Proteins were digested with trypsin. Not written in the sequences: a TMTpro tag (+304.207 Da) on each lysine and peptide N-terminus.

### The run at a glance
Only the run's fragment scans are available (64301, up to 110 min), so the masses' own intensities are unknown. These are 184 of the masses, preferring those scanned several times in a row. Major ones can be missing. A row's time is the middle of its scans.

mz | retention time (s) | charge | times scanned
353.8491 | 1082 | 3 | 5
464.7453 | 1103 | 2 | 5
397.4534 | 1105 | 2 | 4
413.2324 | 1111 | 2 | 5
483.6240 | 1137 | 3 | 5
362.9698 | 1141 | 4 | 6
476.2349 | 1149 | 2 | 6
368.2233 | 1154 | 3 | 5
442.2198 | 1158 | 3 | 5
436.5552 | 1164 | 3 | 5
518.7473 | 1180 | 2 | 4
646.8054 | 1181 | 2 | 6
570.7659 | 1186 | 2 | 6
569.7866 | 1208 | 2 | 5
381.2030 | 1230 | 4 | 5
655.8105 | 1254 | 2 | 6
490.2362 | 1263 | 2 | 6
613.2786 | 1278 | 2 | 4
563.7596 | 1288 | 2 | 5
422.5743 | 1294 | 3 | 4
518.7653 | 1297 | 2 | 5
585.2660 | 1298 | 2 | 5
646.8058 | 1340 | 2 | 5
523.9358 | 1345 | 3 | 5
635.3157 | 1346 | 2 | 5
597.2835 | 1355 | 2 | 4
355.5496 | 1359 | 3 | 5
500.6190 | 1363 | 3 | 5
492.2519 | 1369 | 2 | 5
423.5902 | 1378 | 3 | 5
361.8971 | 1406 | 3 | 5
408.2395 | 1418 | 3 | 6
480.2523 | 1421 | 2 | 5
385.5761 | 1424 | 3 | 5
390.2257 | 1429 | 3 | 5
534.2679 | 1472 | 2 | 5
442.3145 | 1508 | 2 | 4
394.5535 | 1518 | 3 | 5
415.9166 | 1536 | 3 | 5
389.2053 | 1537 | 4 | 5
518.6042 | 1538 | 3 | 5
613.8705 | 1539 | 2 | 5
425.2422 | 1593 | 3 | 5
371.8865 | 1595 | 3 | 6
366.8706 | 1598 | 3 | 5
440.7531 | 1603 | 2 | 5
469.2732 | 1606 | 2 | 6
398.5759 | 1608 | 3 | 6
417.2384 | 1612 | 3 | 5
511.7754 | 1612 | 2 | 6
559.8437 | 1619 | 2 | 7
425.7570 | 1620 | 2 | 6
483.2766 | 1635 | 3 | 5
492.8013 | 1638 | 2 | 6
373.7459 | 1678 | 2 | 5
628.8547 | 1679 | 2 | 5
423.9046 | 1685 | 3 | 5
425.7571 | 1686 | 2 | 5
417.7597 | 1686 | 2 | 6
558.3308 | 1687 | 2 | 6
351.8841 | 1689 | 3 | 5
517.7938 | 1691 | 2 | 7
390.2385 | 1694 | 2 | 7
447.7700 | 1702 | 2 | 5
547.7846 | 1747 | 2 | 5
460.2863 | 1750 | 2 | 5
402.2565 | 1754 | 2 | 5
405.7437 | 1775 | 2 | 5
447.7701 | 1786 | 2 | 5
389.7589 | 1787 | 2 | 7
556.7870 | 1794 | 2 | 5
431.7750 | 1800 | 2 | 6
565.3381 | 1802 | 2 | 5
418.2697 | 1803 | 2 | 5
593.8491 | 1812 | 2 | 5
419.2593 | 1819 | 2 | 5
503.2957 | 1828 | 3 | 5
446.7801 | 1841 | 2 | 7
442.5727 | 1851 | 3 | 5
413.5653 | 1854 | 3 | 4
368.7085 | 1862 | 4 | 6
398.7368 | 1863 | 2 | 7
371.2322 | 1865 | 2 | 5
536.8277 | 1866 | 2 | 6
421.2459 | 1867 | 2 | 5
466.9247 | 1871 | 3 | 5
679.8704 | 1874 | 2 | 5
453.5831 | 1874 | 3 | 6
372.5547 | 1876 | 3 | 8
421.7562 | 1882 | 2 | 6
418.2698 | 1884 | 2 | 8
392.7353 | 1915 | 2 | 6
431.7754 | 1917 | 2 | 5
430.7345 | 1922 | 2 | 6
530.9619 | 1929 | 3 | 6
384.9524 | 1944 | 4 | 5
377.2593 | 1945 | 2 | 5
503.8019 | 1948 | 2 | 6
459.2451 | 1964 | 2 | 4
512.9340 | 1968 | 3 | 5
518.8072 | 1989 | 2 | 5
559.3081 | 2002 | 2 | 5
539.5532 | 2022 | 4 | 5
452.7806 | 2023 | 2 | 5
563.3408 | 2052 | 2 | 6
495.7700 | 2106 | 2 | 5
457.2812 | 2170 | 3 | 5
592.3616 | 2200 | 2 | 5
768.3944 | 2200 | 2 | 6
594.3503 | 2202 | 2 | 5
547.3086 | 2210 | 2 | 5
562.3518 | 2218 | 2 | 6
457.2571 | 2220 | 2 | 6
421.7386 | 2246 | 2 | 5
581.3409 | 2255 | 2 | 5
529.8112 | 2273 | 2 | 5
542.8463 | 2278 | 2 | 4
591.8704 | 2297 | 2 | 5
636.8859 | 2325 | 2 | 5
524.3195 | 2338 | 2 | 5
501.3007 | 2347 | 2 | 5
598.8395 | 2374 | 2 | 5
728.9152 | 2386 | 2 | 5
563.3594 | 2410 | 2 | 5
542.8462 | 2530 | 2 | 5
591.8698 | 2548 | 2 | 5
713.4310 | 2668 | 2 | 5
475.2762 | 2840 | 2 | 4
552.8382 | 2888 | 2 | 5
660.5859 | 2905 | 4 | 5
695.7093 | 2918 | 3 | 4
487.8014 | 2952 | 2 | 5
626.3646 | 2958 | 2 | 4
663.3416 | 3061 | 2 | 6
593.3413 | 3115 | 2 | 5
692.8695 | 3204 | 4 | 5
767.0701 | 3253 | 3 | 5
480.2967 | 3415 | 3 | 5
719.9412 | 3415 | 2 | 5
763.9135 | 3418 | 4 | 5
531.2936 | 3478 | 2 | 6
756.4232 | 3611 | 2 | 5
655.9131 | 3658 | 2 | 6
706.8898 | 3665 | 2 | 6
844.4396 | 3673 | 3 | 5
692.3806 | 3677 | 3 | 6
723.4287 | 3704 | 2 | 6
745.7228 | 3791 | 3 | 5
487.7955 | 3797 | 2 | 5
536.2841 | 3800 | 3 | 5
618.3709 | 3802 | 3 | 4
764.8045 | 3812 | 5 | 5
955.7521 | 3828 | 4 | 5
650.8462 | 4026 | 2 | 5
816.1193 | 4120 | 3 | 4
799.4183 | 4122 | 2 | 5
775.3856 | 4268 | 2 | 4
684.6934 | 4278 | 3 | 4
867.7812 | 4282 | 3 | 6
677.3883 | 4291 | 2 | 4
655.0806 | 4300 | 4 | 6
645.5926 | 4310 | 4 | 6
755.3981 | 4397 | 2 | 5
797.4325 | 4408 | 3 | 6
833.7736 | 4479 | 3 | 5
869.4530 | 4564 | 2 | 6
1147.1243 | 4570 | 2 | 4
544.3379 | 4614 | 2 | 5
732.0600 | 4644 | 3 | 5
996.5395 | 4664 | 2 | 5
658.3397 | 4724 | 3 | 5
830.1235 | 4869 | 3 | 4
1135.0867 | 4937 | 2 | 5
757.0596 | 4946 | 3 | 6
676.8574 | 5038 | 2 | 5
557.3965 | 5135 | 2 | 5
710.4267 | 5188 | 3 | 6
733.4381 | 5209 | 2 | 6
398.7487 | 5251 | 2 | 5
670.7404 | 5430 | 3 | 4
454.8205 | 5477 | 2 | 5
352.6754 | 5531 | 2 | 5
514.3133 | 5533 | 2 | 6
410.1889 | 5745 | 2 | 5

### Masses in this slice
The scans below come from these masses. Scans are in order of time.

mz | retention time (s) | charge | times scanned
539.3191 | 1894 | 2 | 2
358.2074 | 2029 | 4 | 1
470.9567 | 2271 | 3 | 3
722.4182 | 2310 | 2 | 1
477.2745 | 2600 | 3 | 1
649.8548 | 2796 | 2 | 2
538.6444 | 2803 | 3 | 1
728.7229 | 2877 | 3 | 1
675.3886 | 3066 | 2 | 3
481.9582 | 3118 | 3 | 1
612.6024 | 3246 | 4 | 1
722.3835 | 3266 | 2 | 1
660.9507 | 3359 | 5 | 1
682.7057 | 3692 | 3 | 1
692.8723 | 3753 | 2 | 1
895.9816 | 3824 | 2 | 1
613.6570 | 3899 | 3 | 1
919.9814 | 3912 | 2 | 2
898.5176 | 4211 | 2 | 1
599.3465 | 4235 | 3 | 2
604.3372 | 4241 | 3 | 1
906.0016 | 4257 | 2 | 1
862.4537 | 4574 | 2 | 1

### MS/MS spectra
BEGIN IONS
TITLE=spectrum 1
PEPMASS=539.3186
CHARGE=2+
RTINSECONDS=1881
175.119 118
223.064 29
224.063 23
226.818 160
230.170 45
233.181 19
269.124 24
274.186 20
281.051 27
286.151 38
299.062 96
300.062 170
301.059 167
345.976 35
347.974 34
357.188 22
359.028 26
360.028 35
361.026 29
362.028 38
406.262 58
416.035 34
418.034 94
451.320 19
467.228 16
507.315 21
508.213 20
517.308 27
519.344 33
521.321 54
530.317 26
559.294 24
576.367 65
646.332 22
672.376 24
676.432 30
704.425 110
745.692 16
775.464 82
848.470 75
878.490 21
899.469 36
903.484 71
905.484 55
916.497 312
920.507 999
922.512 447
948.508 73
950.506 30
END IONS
Best hit: TLGQAQR (90%)
Peak annotations: y1 at 175.12 | y5 at 559.29 | y6 at 672.38 | b1 at 406.26 | b2 at 519.34 | b3 at 576.37 | b4 at 704.43 | b5 at 775.46 | y2-NH3 at 286.15 | y3-NH3 at 357.19 | a4 at 676.43 | parent-H2O++ at 530.32

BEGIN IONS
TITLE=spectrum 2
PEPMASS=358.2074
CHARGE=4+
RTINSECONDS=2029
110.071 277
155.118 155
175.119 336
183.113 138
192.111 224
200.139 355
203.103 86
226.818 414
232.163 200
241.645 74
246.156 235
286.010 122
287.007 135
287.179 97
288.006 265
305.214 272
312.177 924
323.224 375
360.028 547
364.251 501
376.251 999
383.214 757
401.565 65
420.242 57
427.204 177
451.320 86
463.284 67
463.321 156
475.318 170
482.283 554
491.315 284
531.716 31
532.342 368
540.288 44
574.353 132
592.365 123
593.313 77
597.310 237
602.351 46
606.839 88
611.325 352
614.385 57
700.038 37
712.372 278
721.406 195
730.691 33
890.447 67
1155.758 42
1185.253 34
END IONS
Best hit: NISVTEVHAR (99%)
Peak annotations: y1 at 175.12 | y2 at 246.16 | y3 at 383.21 | y3++ at 192.11 | y4 at 482.28 | y4++ at 241.65 | y5 at 611.33 | y6 at 712.37 | b2 at 532.34 | y5-H2O at 593.31 | b3-NH3 at 602.35 | immonium H at 110.07 | intact tag at 305.21

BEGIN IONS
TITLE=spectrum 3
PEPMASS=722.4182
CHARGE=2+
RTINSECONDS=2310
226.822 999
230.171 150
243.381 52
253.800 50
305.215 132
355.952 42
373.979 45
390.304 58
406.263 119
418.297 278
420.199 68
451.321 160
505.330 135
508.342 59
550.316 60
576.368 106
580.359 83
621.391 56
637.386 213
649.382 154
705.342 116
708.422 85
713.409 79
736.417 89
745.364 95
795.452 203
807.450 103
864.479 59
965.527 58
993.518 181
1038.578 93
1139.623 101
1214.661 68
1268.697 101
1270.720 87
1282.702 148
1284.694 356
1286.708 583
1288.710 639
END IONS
Best hit: TGSVSAGEK (99%)
Peak annotations: y1 at 451.32 | y2 at 580.36 | y3 at 637.39 | y4 at 708.42 | y5 at 795.45 | y8 at 1038.58 | b1 at 406.26 | b3 at 550.32 | b4 at 649.38 | b5 at 736.42 | b6 at 807.45 | b7 at 864.48 | b8 at 993.52 | a4 at 621.39 | a8 at 965.53 | parent-H2O++ at 713.41 | intact tag at 305.22

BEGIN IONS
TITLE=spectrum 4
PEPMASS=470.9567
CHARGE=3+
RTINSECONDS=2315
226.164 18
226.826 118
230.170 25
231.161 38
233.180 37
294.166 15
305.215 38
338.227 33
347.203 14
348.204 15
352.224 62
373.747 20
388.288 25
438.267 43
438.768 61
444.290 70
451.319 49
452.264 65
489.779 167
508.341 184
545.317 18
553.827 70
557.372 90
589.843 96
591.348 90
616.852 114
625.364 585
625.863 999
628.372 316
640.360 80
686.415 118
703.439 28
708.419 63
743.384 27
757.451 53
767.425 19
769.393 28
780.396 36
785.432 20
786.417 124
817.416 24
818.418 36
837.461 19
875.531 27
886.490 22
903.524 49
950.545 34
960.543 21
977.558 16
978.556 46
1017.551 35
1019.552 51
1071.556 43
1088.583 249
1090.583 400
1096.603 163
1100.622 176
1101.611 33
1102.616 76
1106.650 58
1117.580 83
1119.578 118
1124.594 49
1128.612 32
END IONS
Best hit: RLEAEGK (95%)
Peak annotations: y1 at 451.32 | y1++ at 226.16 | y2 at 508.34 | y4 at 708.42 | y5 at 837.46 | y6 at 950.55 | b1++ at 231.16 | b3 at 703.44 | b3++ at 352.22 | b5 at 903.52 | b5++ at 452.26 | b6 at 960.54 | b2-NH3 at 557.37 | b3-NH3 at 686.42 | b4-NH3 at 757.45 | b5-NH3 at 886.49 | a5 at 875.53 | intact tag at 305.22

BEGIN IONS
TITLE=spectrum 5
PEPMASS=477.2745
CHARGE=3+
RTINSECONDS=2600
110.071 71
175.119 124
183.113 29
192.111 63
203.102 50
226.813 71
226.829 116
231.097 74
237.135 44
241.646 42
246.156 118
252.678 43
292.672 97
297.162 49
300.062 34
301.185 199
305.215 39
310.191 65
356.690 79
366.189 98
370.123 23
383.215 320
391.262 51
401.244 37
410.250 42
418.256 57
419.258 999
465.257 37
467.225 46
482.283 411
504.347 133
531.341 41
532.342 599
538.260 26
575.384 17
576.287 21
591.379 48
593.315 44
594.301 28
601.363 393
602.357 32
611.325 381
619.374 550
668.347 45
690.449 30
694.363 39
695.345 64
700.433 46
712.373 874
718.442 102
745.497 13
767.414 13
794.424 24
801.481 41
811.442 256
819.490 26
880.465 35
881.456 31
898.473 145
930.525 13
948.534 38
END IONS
Same neutral mass as scan 2, in a different charge state, but 10 min later. The peaks in common include that scan's y1, y2, y3, y3++, y4, y4++, y5 and y6.
Best hit: NISVTEVHAR (99%)
Peak annotations: y1 at 175.12 | y2 at 246.16 | y3 at 383.22 | y3++ at 192.11 | y4 at 482.28 | y4++ at 241.65 | y5 at 611.33 | y6 at 712.37 | y6++ at 356.69 | y7 at 811.44 | y8 at 898.47 | b1 at 419.26 | b2 at 532.34 | b3 at 619.37 | b4 at 718.44 | b5 at 819.49 | b6 at 948.53 | y3-NH3 at 366.19 | y4-NH3 at 465.26 | y5-H2O at 593.32 | y5-NH3 at 594.30 | y5-H2O++ at 297.16 | y6-H2O at 694.36 | y6-NH3 at 695.35 | y8-H2O at 880.47 | b3-H2O at 601.36 | b4-H2O at 700.43 | b5-H2O at 801.48 | b6-H2O at 930.53 | a1 at 391.26 | a2 at 504.35 | a3 at 591.38 | a4 at 690.45 | int TE-CO at 203.10 | int TE at 231.10 | int VH at 237.14 | int TEVH at 467.23 | immonium H at 110.07 | intact tag at 305.22

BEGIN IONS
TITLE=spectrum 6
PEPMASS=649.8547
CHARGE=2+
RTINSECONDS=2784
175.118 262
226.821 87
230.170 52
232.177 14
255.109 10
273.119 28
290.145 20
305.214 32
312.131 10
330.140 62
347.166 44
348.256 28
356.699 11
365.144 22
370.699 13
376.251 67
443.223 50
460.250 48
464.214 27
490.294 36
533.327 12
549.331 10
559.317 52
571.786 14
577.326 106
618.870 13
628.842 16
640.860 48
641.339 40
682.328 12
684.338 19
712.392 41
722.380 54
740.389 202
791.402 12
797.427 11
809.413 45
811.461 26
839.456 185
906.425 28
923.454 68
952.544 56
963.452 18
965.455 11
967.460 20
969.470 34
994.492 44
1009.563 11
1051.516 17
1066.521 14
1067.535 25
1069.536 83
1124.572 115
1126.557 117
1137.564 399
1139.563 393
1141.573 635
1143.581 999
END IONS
Best hit: ANSYVIGDR (99%)
Peak annotations: y1 at 175.12 | y2 at 290.15 | y3 at 347.17 | y4 at 460.25 | y5 at 559.32 | y6 at 722.38 | y7 at 809.41 | y8 at 923.45 | b1 at 376.25 | b2 at 490.29 | b3 at 577.33 | b4 at 740.39 | b5 at 839.46 | b6 at 952.54 | b7 at 1009.56 | y2-NH3 at 273.12 | y3-NH3 at 330.14 | y4-NH3 at 443.22 | y7-H2O at 791.40 | y8-NH3 at 906.43 | a1 at 348.26 | a3 at 549.33 | a4 at 712.39 | a5 at 811.46 | parent-NH3++ at 641.34 | int NSY at 365.14 | int NSYV at 464.21 | intact tag at 305.21

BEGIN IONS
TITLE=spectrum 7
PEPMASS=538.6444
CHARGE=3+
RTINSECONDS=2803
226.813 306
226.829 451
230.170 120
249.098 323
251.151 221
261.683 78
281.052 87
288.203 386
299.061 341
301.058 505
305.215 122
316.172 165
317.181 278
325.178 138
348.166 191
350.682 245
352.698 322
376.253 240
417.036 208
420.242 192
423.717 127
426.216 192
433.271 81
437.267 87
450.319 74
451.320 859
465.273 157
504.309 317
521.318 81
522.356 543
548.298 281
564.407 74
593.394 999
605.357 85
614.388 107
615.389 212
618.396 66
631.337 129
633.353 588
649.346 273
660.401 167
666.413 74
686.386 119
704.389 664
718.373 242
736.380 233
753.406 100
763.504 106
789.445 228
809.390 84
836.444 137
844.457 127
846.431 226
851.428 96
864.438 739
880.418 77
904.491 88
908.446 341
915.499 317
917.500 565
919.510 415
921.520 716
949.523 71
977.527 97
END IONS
Best hit: AQEAM[Oxidation]GIAAK (99%)
Peak annotations: y1 at 451.32 | y2 at 522.36 | y2++ at 261.68 | y3 at 593.39 | y5 at 763.50 | b1 at 376.25 | b2 at 504.31 | b3 at 633.35 | b4 at 704.39 | b5 at 851.43 | b6 at 908.45 | b4-H2O at 686.39 | a3 at 605.36 | intact tag at 305.22

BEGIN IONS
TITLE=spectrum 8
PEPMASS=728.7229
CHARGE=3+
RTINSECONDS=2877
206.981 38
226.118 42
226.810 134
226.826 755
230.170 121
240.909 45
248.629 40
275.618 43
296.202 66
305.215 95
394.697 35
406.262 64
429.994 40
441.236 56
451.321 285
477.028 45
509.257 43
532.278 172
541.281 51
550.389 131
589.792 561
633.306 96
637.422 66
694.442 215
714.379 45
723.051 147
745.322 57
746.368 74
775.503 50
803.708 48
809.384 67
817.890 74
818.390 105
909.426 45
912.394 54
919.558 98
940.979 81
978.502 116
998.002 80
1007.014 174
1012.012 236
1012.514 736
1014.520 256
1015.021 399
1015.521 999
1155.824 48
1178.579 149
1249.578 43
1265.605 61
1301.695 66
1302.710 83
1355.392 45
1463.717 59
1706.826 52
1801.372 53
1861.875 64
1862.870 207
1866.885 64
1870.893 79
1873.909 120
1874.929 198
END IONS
Best hit: TWAREDDSPQGSVK (99%)
Peak annotations: y1 at 451.32 | y2 at 550.39 | y3 at 637.42 | y4 at 694.44 | y6 at 919.56 | b1 at 406.26 | b6++ at 532.28 | b7 at 1178.58 | b7++ at 589.79 | b8 at 1265.61 | b8++ at 633.31 | b12++ at 817.89 | b12-NH3++ at 809.38 | parent-NH3+++ at 723.05 | intact tag at 305.22 | b12++ iso1 at 818.39

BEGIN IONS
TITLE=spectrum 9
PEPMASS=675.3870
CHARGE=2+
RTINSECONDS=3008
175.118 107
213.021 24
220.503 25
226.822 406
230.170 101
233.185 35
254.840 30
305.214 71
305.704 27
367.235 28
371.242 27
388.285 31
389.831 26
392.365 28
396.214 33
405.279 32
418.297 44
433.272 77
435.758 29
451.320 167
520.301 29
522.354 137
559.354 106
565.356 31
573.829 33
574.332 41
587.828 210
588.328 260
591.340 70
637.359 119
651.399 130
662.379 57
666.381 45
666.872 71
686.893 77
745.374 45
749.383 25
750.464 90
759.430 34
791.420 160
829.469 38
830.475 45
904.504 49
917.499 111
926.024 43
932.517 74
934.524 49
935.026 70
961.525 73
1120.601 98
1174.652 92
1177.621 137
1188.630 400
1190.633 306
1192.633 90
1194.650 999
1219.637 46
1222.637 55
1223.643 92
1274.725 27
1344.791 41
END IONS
Best hit: QSAAELGLTR (99%)
Peak annotations: y1 at 175.12 | y5 at 559.35 | y7 at 759.43 | y8 at 830.48 | y9 at 917.50 | b1 at 433.27 | b2 at 520.30 | b3 at 591.34 | b4 at 662.38 | b5 at 791.42 | b6 at 904.50 | b7 at 961.53 | y3-H2O at 371.24 | a1 at 405.28 | parent-H2O++ at 666.38 | parent-NH3++ at 666.87 | intact tag at 305.21

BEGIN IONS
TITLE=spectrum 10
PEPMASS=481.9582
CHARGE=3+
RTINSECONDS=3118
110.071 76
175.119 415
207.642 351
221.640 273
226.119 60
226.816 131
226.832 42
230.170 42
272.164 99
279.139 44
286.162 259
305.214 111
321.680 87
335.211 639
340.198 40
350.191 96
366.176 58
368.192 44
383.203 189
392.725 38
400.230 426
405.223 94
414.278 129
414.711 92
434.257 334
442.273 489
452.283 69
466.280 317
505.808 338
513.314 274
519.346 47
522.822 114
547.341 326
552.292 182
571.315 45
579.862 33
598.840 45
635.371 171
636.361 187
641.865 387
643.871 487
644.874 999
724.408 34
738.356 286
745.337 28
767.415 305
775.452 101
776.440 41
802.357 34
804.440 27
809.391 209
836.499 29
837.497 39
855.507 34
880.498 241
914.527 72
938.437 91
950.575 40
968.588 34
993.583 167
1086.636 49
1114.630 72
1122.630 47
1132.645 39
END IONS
Best hit: EIIDRIPQR (99%)
Peak annotations: y1 at 175.12 | y3 at 400.23 | y4 at 513.31 | y5++ at 335.21 | y6++ at 392.73 | y8++ at 505.81 | b1 at 434.26 | b2 at 547.34 | b4 at 775.45 | b5++ at 466.28 | b6++ at 522.82 | b8++ at 635.37 | y3-NH3 at 383.20 | y6-NH3 at 767.42 | y7-NH3 at 880.50 | y8-NH3 at 993.58 | b5-NH3 at 914.53 | a2 at 519.35 | int PQ at 226.12 | intact tag at 305.21

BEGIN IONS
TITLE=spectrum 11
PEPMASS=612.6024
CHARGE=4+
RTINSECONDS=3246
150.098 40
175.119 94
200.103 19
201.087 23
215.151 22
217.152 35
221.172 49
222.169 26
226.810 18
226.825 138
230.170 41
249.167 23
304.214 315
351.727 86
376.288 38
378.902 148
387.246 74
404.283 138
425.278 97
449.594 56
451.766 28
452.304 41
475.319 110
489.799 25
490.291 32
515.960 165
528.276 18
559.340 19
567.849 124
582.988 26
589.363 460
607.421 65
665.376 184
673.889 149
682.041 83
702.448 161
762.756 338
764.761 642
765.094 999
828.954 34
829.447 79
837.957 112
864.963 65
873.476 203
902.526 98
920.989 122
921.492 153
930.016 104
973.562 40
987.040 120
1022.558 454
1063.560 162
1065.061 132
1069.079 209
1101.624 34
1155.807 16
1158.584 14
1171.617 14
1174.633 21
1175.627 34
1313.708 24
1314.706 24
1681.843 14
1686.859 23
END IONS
Best hit: VANLAEAQPDREIEKR (99%)
Peak annotations: y1 at 175.12 | y2 at 607.42 | y2++ at 304.21 | y4++ at 425.28 | y5++ at 489.80 | y6++ at 567.85 | y6+++ at 378.90 | y8++ at 673.89 | y8+++ at 449.59 | y10+++ at 515.96 | y11++ at 837.96 | y12++ at 873.48 | y13++ at 930.02 | y14++ at 987.04 | y15++ at 1022.56 | y15+++ at 682.04 | b1 at 404.28 | b2 at 475.32 | b3 at 589.36 | b4 at 702.45 | b6 at 902.53 | b7 at 973.56 | b8 at 1101.62 | b10 at 1313.71 | b14++ at 920.99 | y6-NH3++ at 559.34 | y8-NH3++ at 665.38 | y11-H2O++ at 828.95 | y11-NH3++ at 829.45 | y12-NH3++ at 864.96 | a1 at 376.29 | int AQ at 200.10 | int AE at 201.09 | int REIE at 528.28 | b14++ iso1 at 921.49 | b10 iso1 at 1314.71

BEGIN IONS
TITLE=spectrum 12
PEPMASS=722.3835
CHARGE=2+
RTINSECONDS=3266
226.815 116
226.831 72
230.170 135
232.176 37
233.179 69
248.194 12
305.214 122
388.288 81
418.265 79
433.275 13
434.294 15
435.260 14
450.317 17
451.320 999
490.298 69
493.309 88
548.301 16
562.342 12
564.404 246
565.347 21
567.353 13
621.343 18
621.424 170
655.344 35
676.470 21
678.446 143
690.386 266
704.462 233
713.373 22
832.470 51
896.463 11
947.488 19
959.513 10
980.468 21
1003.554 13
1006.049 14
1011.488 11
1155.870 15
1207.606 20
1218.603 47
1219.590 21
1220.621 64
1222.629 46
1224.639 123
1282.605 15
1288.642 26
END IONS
Best hit: QDTNM[Oxidation]LFVR (90%)
Peak annotations: y7 at 896.46 | y8 at 1011.49 | b1 at 433.28 | b2 at 548.30 | y7-CH4SO at 832.47 | y8-CH4SO at 947.49 | b6-CH4SO at 959.51 | a3 at 621.34 | parent-CH4SO++ at 690.39 | parent-H2O++ at 713.37 | intact tag at 305.21

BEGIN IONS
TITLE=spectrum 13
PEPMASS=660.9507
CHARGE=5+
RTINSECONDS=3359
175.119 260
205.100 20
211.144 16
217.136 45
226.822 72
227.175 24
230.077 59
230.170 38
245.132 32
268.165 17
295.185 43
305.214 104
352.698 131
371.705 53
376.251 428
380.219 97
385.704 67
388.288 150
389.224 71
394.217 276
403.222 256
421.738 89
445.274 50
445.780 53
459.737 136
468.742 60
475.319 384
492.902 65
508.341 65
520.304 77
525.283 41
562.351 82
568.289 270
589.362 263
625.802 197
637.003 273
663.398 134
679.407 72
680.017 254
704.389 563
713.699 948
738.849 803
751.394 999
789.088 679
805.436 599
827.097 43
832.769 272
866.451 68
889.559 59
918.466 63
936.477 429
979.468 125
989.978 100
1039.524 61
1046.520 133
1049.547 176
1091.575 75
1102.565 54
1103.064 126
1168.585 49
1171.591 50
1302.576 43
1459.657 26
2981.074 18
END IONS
Best hit: AVNDTMLLTEKPEDRPQHQQADR (99%)
Peak annotations: y1 at 175.12 | y8 at 979.47 | y9++ at 568.29 | y10++ at 625.80 | y12++ at 738.85 | y12+++ at 492.90 | y13+++ at 637.00 | y14+++ at 680.02 | y15+++ at 713.70 | y16+++ at 751.39 | y17+++ at 789.09 | y18+++ at 832.77 | y19+++ at 866.45 | b1 at 376.25 | b2 at 475.32 | b3 at 589.36 | b4 at 704.39 | b5 at 805.44 | b6 at 936.48 | y12-NH3 at 1459.66 | b6-H2O at 918.47 | int ML-CO at 217.14 | int LL at 227.18 | int ND at 230.08 | int ML at 245.13 | int EK at 562.35 | int TEK at 663.40 | intact tag at 305.21

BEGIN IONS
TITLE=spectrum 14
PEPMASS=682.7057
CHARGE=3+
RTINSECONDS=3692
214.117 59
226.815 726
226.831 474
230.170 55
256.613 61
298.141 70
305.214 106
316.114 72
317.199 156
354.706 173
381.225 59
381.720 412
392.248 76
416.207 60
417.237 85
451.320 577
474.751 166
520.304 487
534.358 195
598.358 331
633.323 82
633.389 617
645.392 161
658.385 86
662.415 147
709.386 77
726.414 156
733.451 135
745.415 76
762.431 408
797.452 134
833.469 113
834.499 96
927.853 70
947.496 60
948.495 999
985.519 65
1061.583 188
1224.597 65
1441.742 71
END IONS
Best hit: SQLEADLSTAQM[Oxidation]K (99%)
Peak annotations: y1 at 451.32 | y2 at 598.36 | y3 at 726.41 | y4 at 797.45 | b1 at 392.25 | b2 at 520.30 | b3 at 633.39 | b4 at 762.43 | b5 at 833.47 | b6 at 948.50 | b7 at 1061.58 | y2-CH4SO at 534.36 | y3-CH4SO at 662.42 | y3-NH3 at 709.39 | y4-CH4SO at 733.45 | y5-CH4SO at 834.50 | int EAD at 316.11 | intact tag at 305.21

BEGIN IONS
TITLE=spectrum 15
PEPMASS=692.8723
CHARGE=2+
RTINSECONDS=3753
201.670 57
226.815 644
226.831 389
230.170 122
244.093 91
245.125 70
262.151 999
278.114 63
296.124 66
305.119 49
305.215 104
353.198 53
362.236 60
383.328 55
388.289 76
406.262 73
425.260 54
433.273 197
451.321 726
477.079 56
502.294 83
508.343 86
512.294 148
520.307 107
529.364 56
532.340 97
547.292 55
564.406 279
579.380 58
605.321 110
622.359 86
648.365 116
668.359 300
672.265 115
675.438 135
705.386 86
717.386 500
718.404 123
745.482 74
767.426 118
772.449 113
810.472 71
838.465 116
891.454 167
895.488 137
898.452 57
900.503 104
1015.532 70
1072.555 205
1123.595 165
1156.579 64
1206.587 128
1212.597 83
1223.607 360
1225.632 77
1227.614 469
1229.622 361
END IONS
Best hit: TFDVAGIDSR (99%)
Peak annotations: y2 at 262.15 | y7 at 717.39 | b1 at 406.26 | b3 at 668.36 | b4 at 767.43 | b5 at 838.47 | b6 at 895.49 | b8 at 1123.60 | y2-NH3 at 245.13 | a5 at 810.47 | intact tag at 305.22

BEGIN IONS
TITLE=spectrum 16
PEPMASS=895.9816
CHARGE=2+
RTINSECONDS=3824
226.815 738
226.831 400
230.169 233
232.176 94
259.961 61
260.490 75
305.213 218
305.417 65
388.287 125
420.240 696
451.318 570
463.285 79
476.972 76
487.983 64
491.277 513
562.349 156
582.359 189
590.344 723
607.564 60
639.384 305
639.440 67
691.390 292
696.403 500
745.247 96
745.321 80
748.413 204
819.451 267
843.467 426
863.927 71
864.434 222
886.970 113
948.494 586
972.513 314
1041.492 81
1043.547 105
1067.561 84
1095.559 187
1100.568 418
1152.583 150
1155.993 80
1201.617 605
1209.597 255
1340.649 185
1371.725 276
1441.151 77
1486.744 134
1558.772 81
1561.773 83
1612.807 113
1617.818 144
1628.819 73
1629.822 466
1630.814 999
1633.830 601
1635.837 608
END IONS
Best hit: DAVTGAEFGGMK (99%)
Peak annotations: y1 at 451.32 | y2 at 582.36 | y3 at 639.38 | y4 at 696.40 | y5 at 843.47 | y6 at 972.51 | y7 at 1043.55 | y8 at 1100.57 | y9 at 1201.62 | y11 at 1371.73 | b1 at 420.24 | b2 at 491.28 | b3 at 590.34 | b4 at 691.39 | b5 at 748.41 | b6 at 819.45 | b7 at 948.49 | b8 at 1095.56 | b9 at 1152.58 | b10 at 1209.60 | b11 at 1340.65 | a2 at 463.29 | a3 at 562.35 | a8 at 1067.56 | parent-H2O++ at 886.97 | intact tag at 305.21

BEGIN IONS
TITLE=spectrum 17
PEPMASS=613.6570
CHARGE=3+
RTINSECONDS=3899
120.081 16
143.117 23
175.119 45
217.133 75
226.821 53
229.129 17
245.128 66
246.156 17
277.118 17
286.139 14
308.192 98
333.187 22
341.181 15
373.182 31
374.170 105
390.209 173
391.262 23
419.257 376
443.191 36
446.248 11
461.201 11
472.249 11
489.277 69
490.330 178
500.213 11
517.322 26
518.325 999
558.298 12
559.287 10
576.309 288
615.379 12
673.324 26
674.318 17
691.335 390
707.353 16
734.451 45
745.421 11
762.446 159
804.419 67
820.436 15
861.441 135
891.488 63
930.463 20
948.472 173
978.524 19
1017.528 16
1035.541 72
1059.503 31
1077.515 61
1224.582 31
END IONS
Best hit: NVPFESGIDSVGSAR (99%)
Peak annotations: y1 at 175.12 | y2 at 246.16 | y3 at 333.19 | y4 at 390.21 | y5 at 489.28 | y6 at 576.31 | y7 at 691.34 | y8 at 804.42 | y9 at 861.44 | y10 at 948.47 | y11 at 1077.52 | y12 at 1224.58 | b1 at 419.26 | b2 at 518.33 | b3 at 615.38 | b4 at 762.45 | b5 at 891.49 | b6 at 978.52 | b7 at 1035.54 | y2-NH3 at 229.13 | y4-NH3 at 373.18 | y5-NH3 at 472.25 | y6-H2O at 558.30 | y6-NH3 at 559.29 | y7-H2O at 673.32 | y10-H2O at 930.46 | y11-H2O at 1059.50 | b4-NH3 at 745.42 | b7-H2O at 1017.53 | a1 at 391.26 | a2 at 490.33 | a4 at 734.45 | int PF-CO at 217.13 | int PF at 245.13 | int FE at 277.12 | int GID at 286.14 | int PFE at 374.17 | int PFES at 461.20 | immonium F at 120.08

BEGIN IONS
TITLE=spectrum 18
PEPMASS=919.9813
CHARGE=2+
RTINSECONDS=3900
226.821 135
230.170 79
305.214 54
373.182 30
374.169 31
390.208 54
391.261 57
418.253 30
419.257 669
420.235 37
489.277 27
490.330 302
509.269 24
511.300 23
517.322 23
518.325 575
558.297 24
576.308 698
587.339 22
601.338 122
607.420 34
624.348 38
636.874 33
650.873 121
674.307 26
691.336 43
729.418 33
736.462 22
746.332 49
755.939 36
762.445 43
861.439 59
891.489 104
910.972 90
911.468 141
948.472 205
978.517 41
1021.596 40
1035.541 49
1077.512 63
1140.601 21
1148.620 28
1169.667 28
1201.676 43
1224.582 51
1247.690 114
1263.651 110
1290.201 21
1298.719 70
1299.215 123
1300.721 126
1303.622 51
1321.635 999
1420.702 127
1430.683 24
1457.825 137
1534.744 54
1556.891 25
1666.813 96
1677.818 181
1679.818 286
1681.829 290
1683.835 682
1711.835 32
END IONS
Same neutral mass as scan 17, in a different charge state and at about the same time. The peaks in common include scan 17's y4, y5, y6, y7, y9, y10, y11 and y12.
Best hit: NVPFESGIDSVGSAR (99%)
Peak annotations: y4 at 390.21 | y5 at 489.28 | y6 at 576.31 | y7 at 691.34 | y9 at 861.44 | y10 at 948.47 | y11 at 1077.51 | y12 at 1224.58 | y13 at 1321.64 | y14 at 1420.70 | b1 at 419.26 | b2 at 518.33 | b4 at 762.45 | b5 at 891.49 | b6 at 978.52 | b7 at 1035.54 | b8 at 1148.62 | b9 at 1263.65 | y4-NH3 at 373.18 | y6-H2O at 558.30 | y7-NH3 at 674.31 | y13-H2O at 1303.62 | a1 at 391.26 | a2 at 490.33 | parent-H2O++ at 910.97 | parent-NH3++ at 911.47 | int PFE at 374.17 | intact tag at 305.21
Probably co-isolated: DGKYEVPLPEVGEEKR [z=3] - y2 at 607.42 | y3 at 736.46 | y6 at 1021.60 | b5 at 1201.68 | y8 at 1247.69 | y10 at 1457.83 | y11 at 1556.89

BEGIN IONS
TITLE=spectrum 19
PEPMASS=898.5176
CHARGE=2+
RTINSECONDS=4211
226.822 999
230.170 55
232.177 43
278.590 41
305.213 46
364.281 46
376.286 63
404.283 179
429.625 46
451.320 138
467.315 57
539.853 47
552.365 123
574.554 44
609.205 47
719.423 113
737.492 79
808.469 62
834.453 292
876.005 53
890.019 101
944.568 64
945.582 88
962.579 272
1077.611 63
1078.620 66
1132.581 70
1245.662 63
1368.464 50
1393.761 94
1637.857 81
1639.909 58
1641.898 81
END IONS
Best hit: VSLDDPEALTK (99%)
Peak annotations: y1 at 451.32 | y2 at 552.37 | y6 at 962.58 | y7 at 1077.61 | b1 at 404.28 | b4 at 719.42 | b5 at 834.45 | y6-H2O at 944.57 | a1 at 376.29 | intact tag at 305.21 | y7 iso1 at 1078.62

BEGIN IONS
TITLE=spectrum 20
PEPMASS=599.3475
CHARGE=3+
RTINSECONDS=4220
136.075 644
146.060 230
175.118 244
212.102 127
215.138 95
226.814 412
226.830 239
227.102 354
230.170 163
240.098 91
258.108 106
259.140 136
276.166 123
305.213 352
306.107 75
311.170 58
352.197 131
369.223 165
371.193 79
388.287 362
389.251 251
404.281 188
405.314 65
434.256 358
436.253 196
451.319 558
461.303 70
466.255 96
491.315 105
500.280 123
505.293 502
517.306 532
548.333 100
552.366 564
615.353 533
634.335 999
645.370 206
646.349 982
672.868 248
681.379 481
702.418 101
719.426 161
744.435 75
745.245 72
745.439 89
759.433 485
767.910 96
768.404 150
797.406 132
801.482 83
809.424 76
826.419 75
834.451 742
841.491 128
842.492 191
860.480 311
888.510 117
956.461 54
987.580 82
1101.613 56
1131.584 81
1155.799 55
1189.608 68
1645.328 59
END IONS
Same neutral mass as scan 19, at another charge and at about the same time. The peaks in common include scan 19's b1, b4, b5, y1 and y2.
Best hit: VSLDDPEALTK (99%)
Peak annotations: y1 at 451.32 | y2 at 552.37 | b1 at 404.28 | b2 at 491.32 | b4 at 719.43 | b5 at 834.45 | b8 at 1131.58 | intact tag at 305.21
Probably co-isolated: MYPEEPVYLPPR [z=3] - y1 at 175.12 | y3 at 369.22 | y5 at 645.37 | y6 at 744.44 | y7 at 841.49

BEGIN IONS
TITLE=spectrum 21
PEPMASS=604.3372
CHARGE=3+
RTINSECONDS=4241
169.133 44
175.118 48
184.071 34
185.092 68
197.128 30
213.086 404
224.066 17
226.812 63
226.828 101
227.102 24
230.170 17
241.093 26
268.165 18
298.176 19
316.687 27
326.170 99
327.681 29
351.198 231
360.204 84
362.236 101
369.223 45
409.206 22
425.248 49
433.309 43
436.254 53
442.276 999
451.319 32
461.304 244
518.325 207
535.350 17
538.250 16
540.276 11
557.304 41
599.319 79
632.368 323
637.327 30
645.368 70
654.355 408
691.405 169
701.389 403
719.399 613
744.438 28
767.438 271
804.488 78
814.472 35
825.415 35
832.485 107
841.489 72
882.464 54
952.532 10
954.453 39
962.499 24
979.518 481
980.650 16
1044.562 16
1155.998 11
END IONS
Best hit: GVGNSIPDIPDPVAR (99%)
Peak annotations: y1 at 175.12 | y4 at 442.28 | y5 at 557.30 | y6 at 654.36 | y6++ at 327.68 | y7 at 767.44 | y8 at 882.46 | y9 at 979.52 | b1 at 362.24 | b2 at 461.30 | b3 at 518.33 | b4 at 632.37 | b5 at 719.40 | b6 at 832.49 | b8 at 1044.56 | y4-NH3 at 425.25 | y5-NH3 at 540.28 | y6-NH3 at 637.33 | y9-NH3 at 962.50 | b5-H2O at 701.39 | b6-H2O at 814.47 | a2 at 433.31 | a5 at 691.41 | a6 at 804.49 | int PV-CO at 169.13 | int PD-CO at 185.09 | int PV at 197.13 | int PD at 213.09 | int PVA at 268.17 | int SIP at 298.18 | int IPD at 326.17 | int PDPV at 409.21 | int PDIPD at 538.25

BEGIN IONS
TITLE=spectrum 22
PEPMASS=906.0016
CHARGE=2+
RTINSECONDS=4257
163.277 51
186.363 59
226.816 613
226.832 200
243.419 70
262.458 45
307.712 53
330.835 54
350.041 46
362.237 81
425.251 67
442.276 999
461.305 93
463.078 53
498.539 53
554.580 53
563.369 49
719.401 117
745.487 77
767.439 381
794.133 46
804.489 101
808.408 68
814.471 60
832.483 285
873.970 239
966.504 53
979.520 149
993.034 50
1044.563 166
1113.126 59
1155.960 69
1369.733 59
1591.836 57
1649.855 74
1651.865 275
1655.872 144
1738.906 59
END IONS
Same neutral mass as scan 21, in a different charge state and at about the same time. Shared peaks include scan 21's b1, b2, b5, b6, b8, y4, y7 and y9.
Best hit: GVGNSIPDIPDPVAR (90%)
Peak annotations: y4 at 442.28 | y7 at 767.44 | y9 at 979.52 | b1 at 362.24 | b2 at 461.31 | b5 at 719.40 | b6 at 832.48 | b8 at 1044.56 | b11 at 1369.73 | y4-NH3 at 425.25 | b6-H2O at 814.47 | a6 at 804.49

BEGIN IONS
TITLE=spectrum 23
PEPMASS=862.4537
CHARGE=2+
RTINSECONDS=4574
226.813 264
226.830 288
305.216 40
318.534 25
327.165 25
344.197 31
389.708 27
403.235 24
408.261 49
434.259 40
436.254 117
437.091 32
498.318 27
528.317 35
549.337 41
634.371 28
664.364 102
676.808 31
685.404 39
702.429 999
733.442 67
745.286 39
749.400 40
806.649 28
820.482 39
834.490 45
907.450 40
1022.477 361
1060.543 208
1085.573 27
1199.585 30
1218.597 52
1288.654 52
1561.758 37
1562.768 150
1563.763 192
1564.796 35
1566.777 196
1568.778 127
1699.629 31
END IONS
Best hit: MLDGGEDPVFIAR (99%)
Peak annotations: y6 at 702.43 | y10 at 1060.54 | y12 at 1288.65 | b1 at 436.25 | b2 at 549.34 | b3 at 664.36 | b6 at 907.45 | b7 at 1022.48 | b9 at 1218.60 | y6-NH3 at 685.40 | a1 at 408.26 | int PVF at 344.20 | int PVFIA at 528.32 | intact tag at 305.22

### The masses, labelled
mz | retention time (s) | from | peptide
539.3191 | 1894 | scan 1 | TLGQAQR
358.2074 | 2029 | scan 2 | NISVTEVHAR
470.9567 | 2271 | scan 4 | RLEAEGK
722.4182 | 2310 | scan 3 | TGSVSAGEK
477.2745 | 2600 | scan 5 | NISVTEVHAR
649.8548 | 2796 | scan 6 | ANSYVIGDR
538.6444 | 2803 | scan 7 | AQEAM[Oxidation]GIAAK
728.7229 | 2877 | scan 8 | TWAREDDSPQGSVK
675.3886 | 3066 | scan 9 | QSAAELGLTR
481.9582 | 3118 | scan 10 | EIIDRIPQR
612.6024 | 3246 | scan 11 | VANLAEAQPDREIEKR
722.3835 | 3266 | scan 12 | QDTNM[Oxidation]LFVR
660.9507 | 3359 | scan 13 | AVNDTMLLTEKPEDRPQHQQADR
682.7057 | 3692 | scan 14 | SQLEADLSTAQM[Oxidation]K
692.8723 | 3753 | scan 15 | TFDVAGIDSR
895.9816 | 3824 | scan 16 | DAVTGAEFGGMK
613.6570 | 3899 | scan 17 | NVPFESGIDSVGSAR
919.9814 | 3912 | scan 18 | NVPFESGIDSVGSAR
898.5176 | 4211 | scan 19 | VSLDDPEALTK
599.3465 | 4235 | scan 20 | VSLDDPEALTK
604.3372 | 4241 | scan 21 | GVGNSIPDIPDPVAR
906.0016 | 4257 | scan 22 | GVGNSIPDIPDPVAR
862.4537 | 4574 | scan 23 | MLDGGEDPVFIAR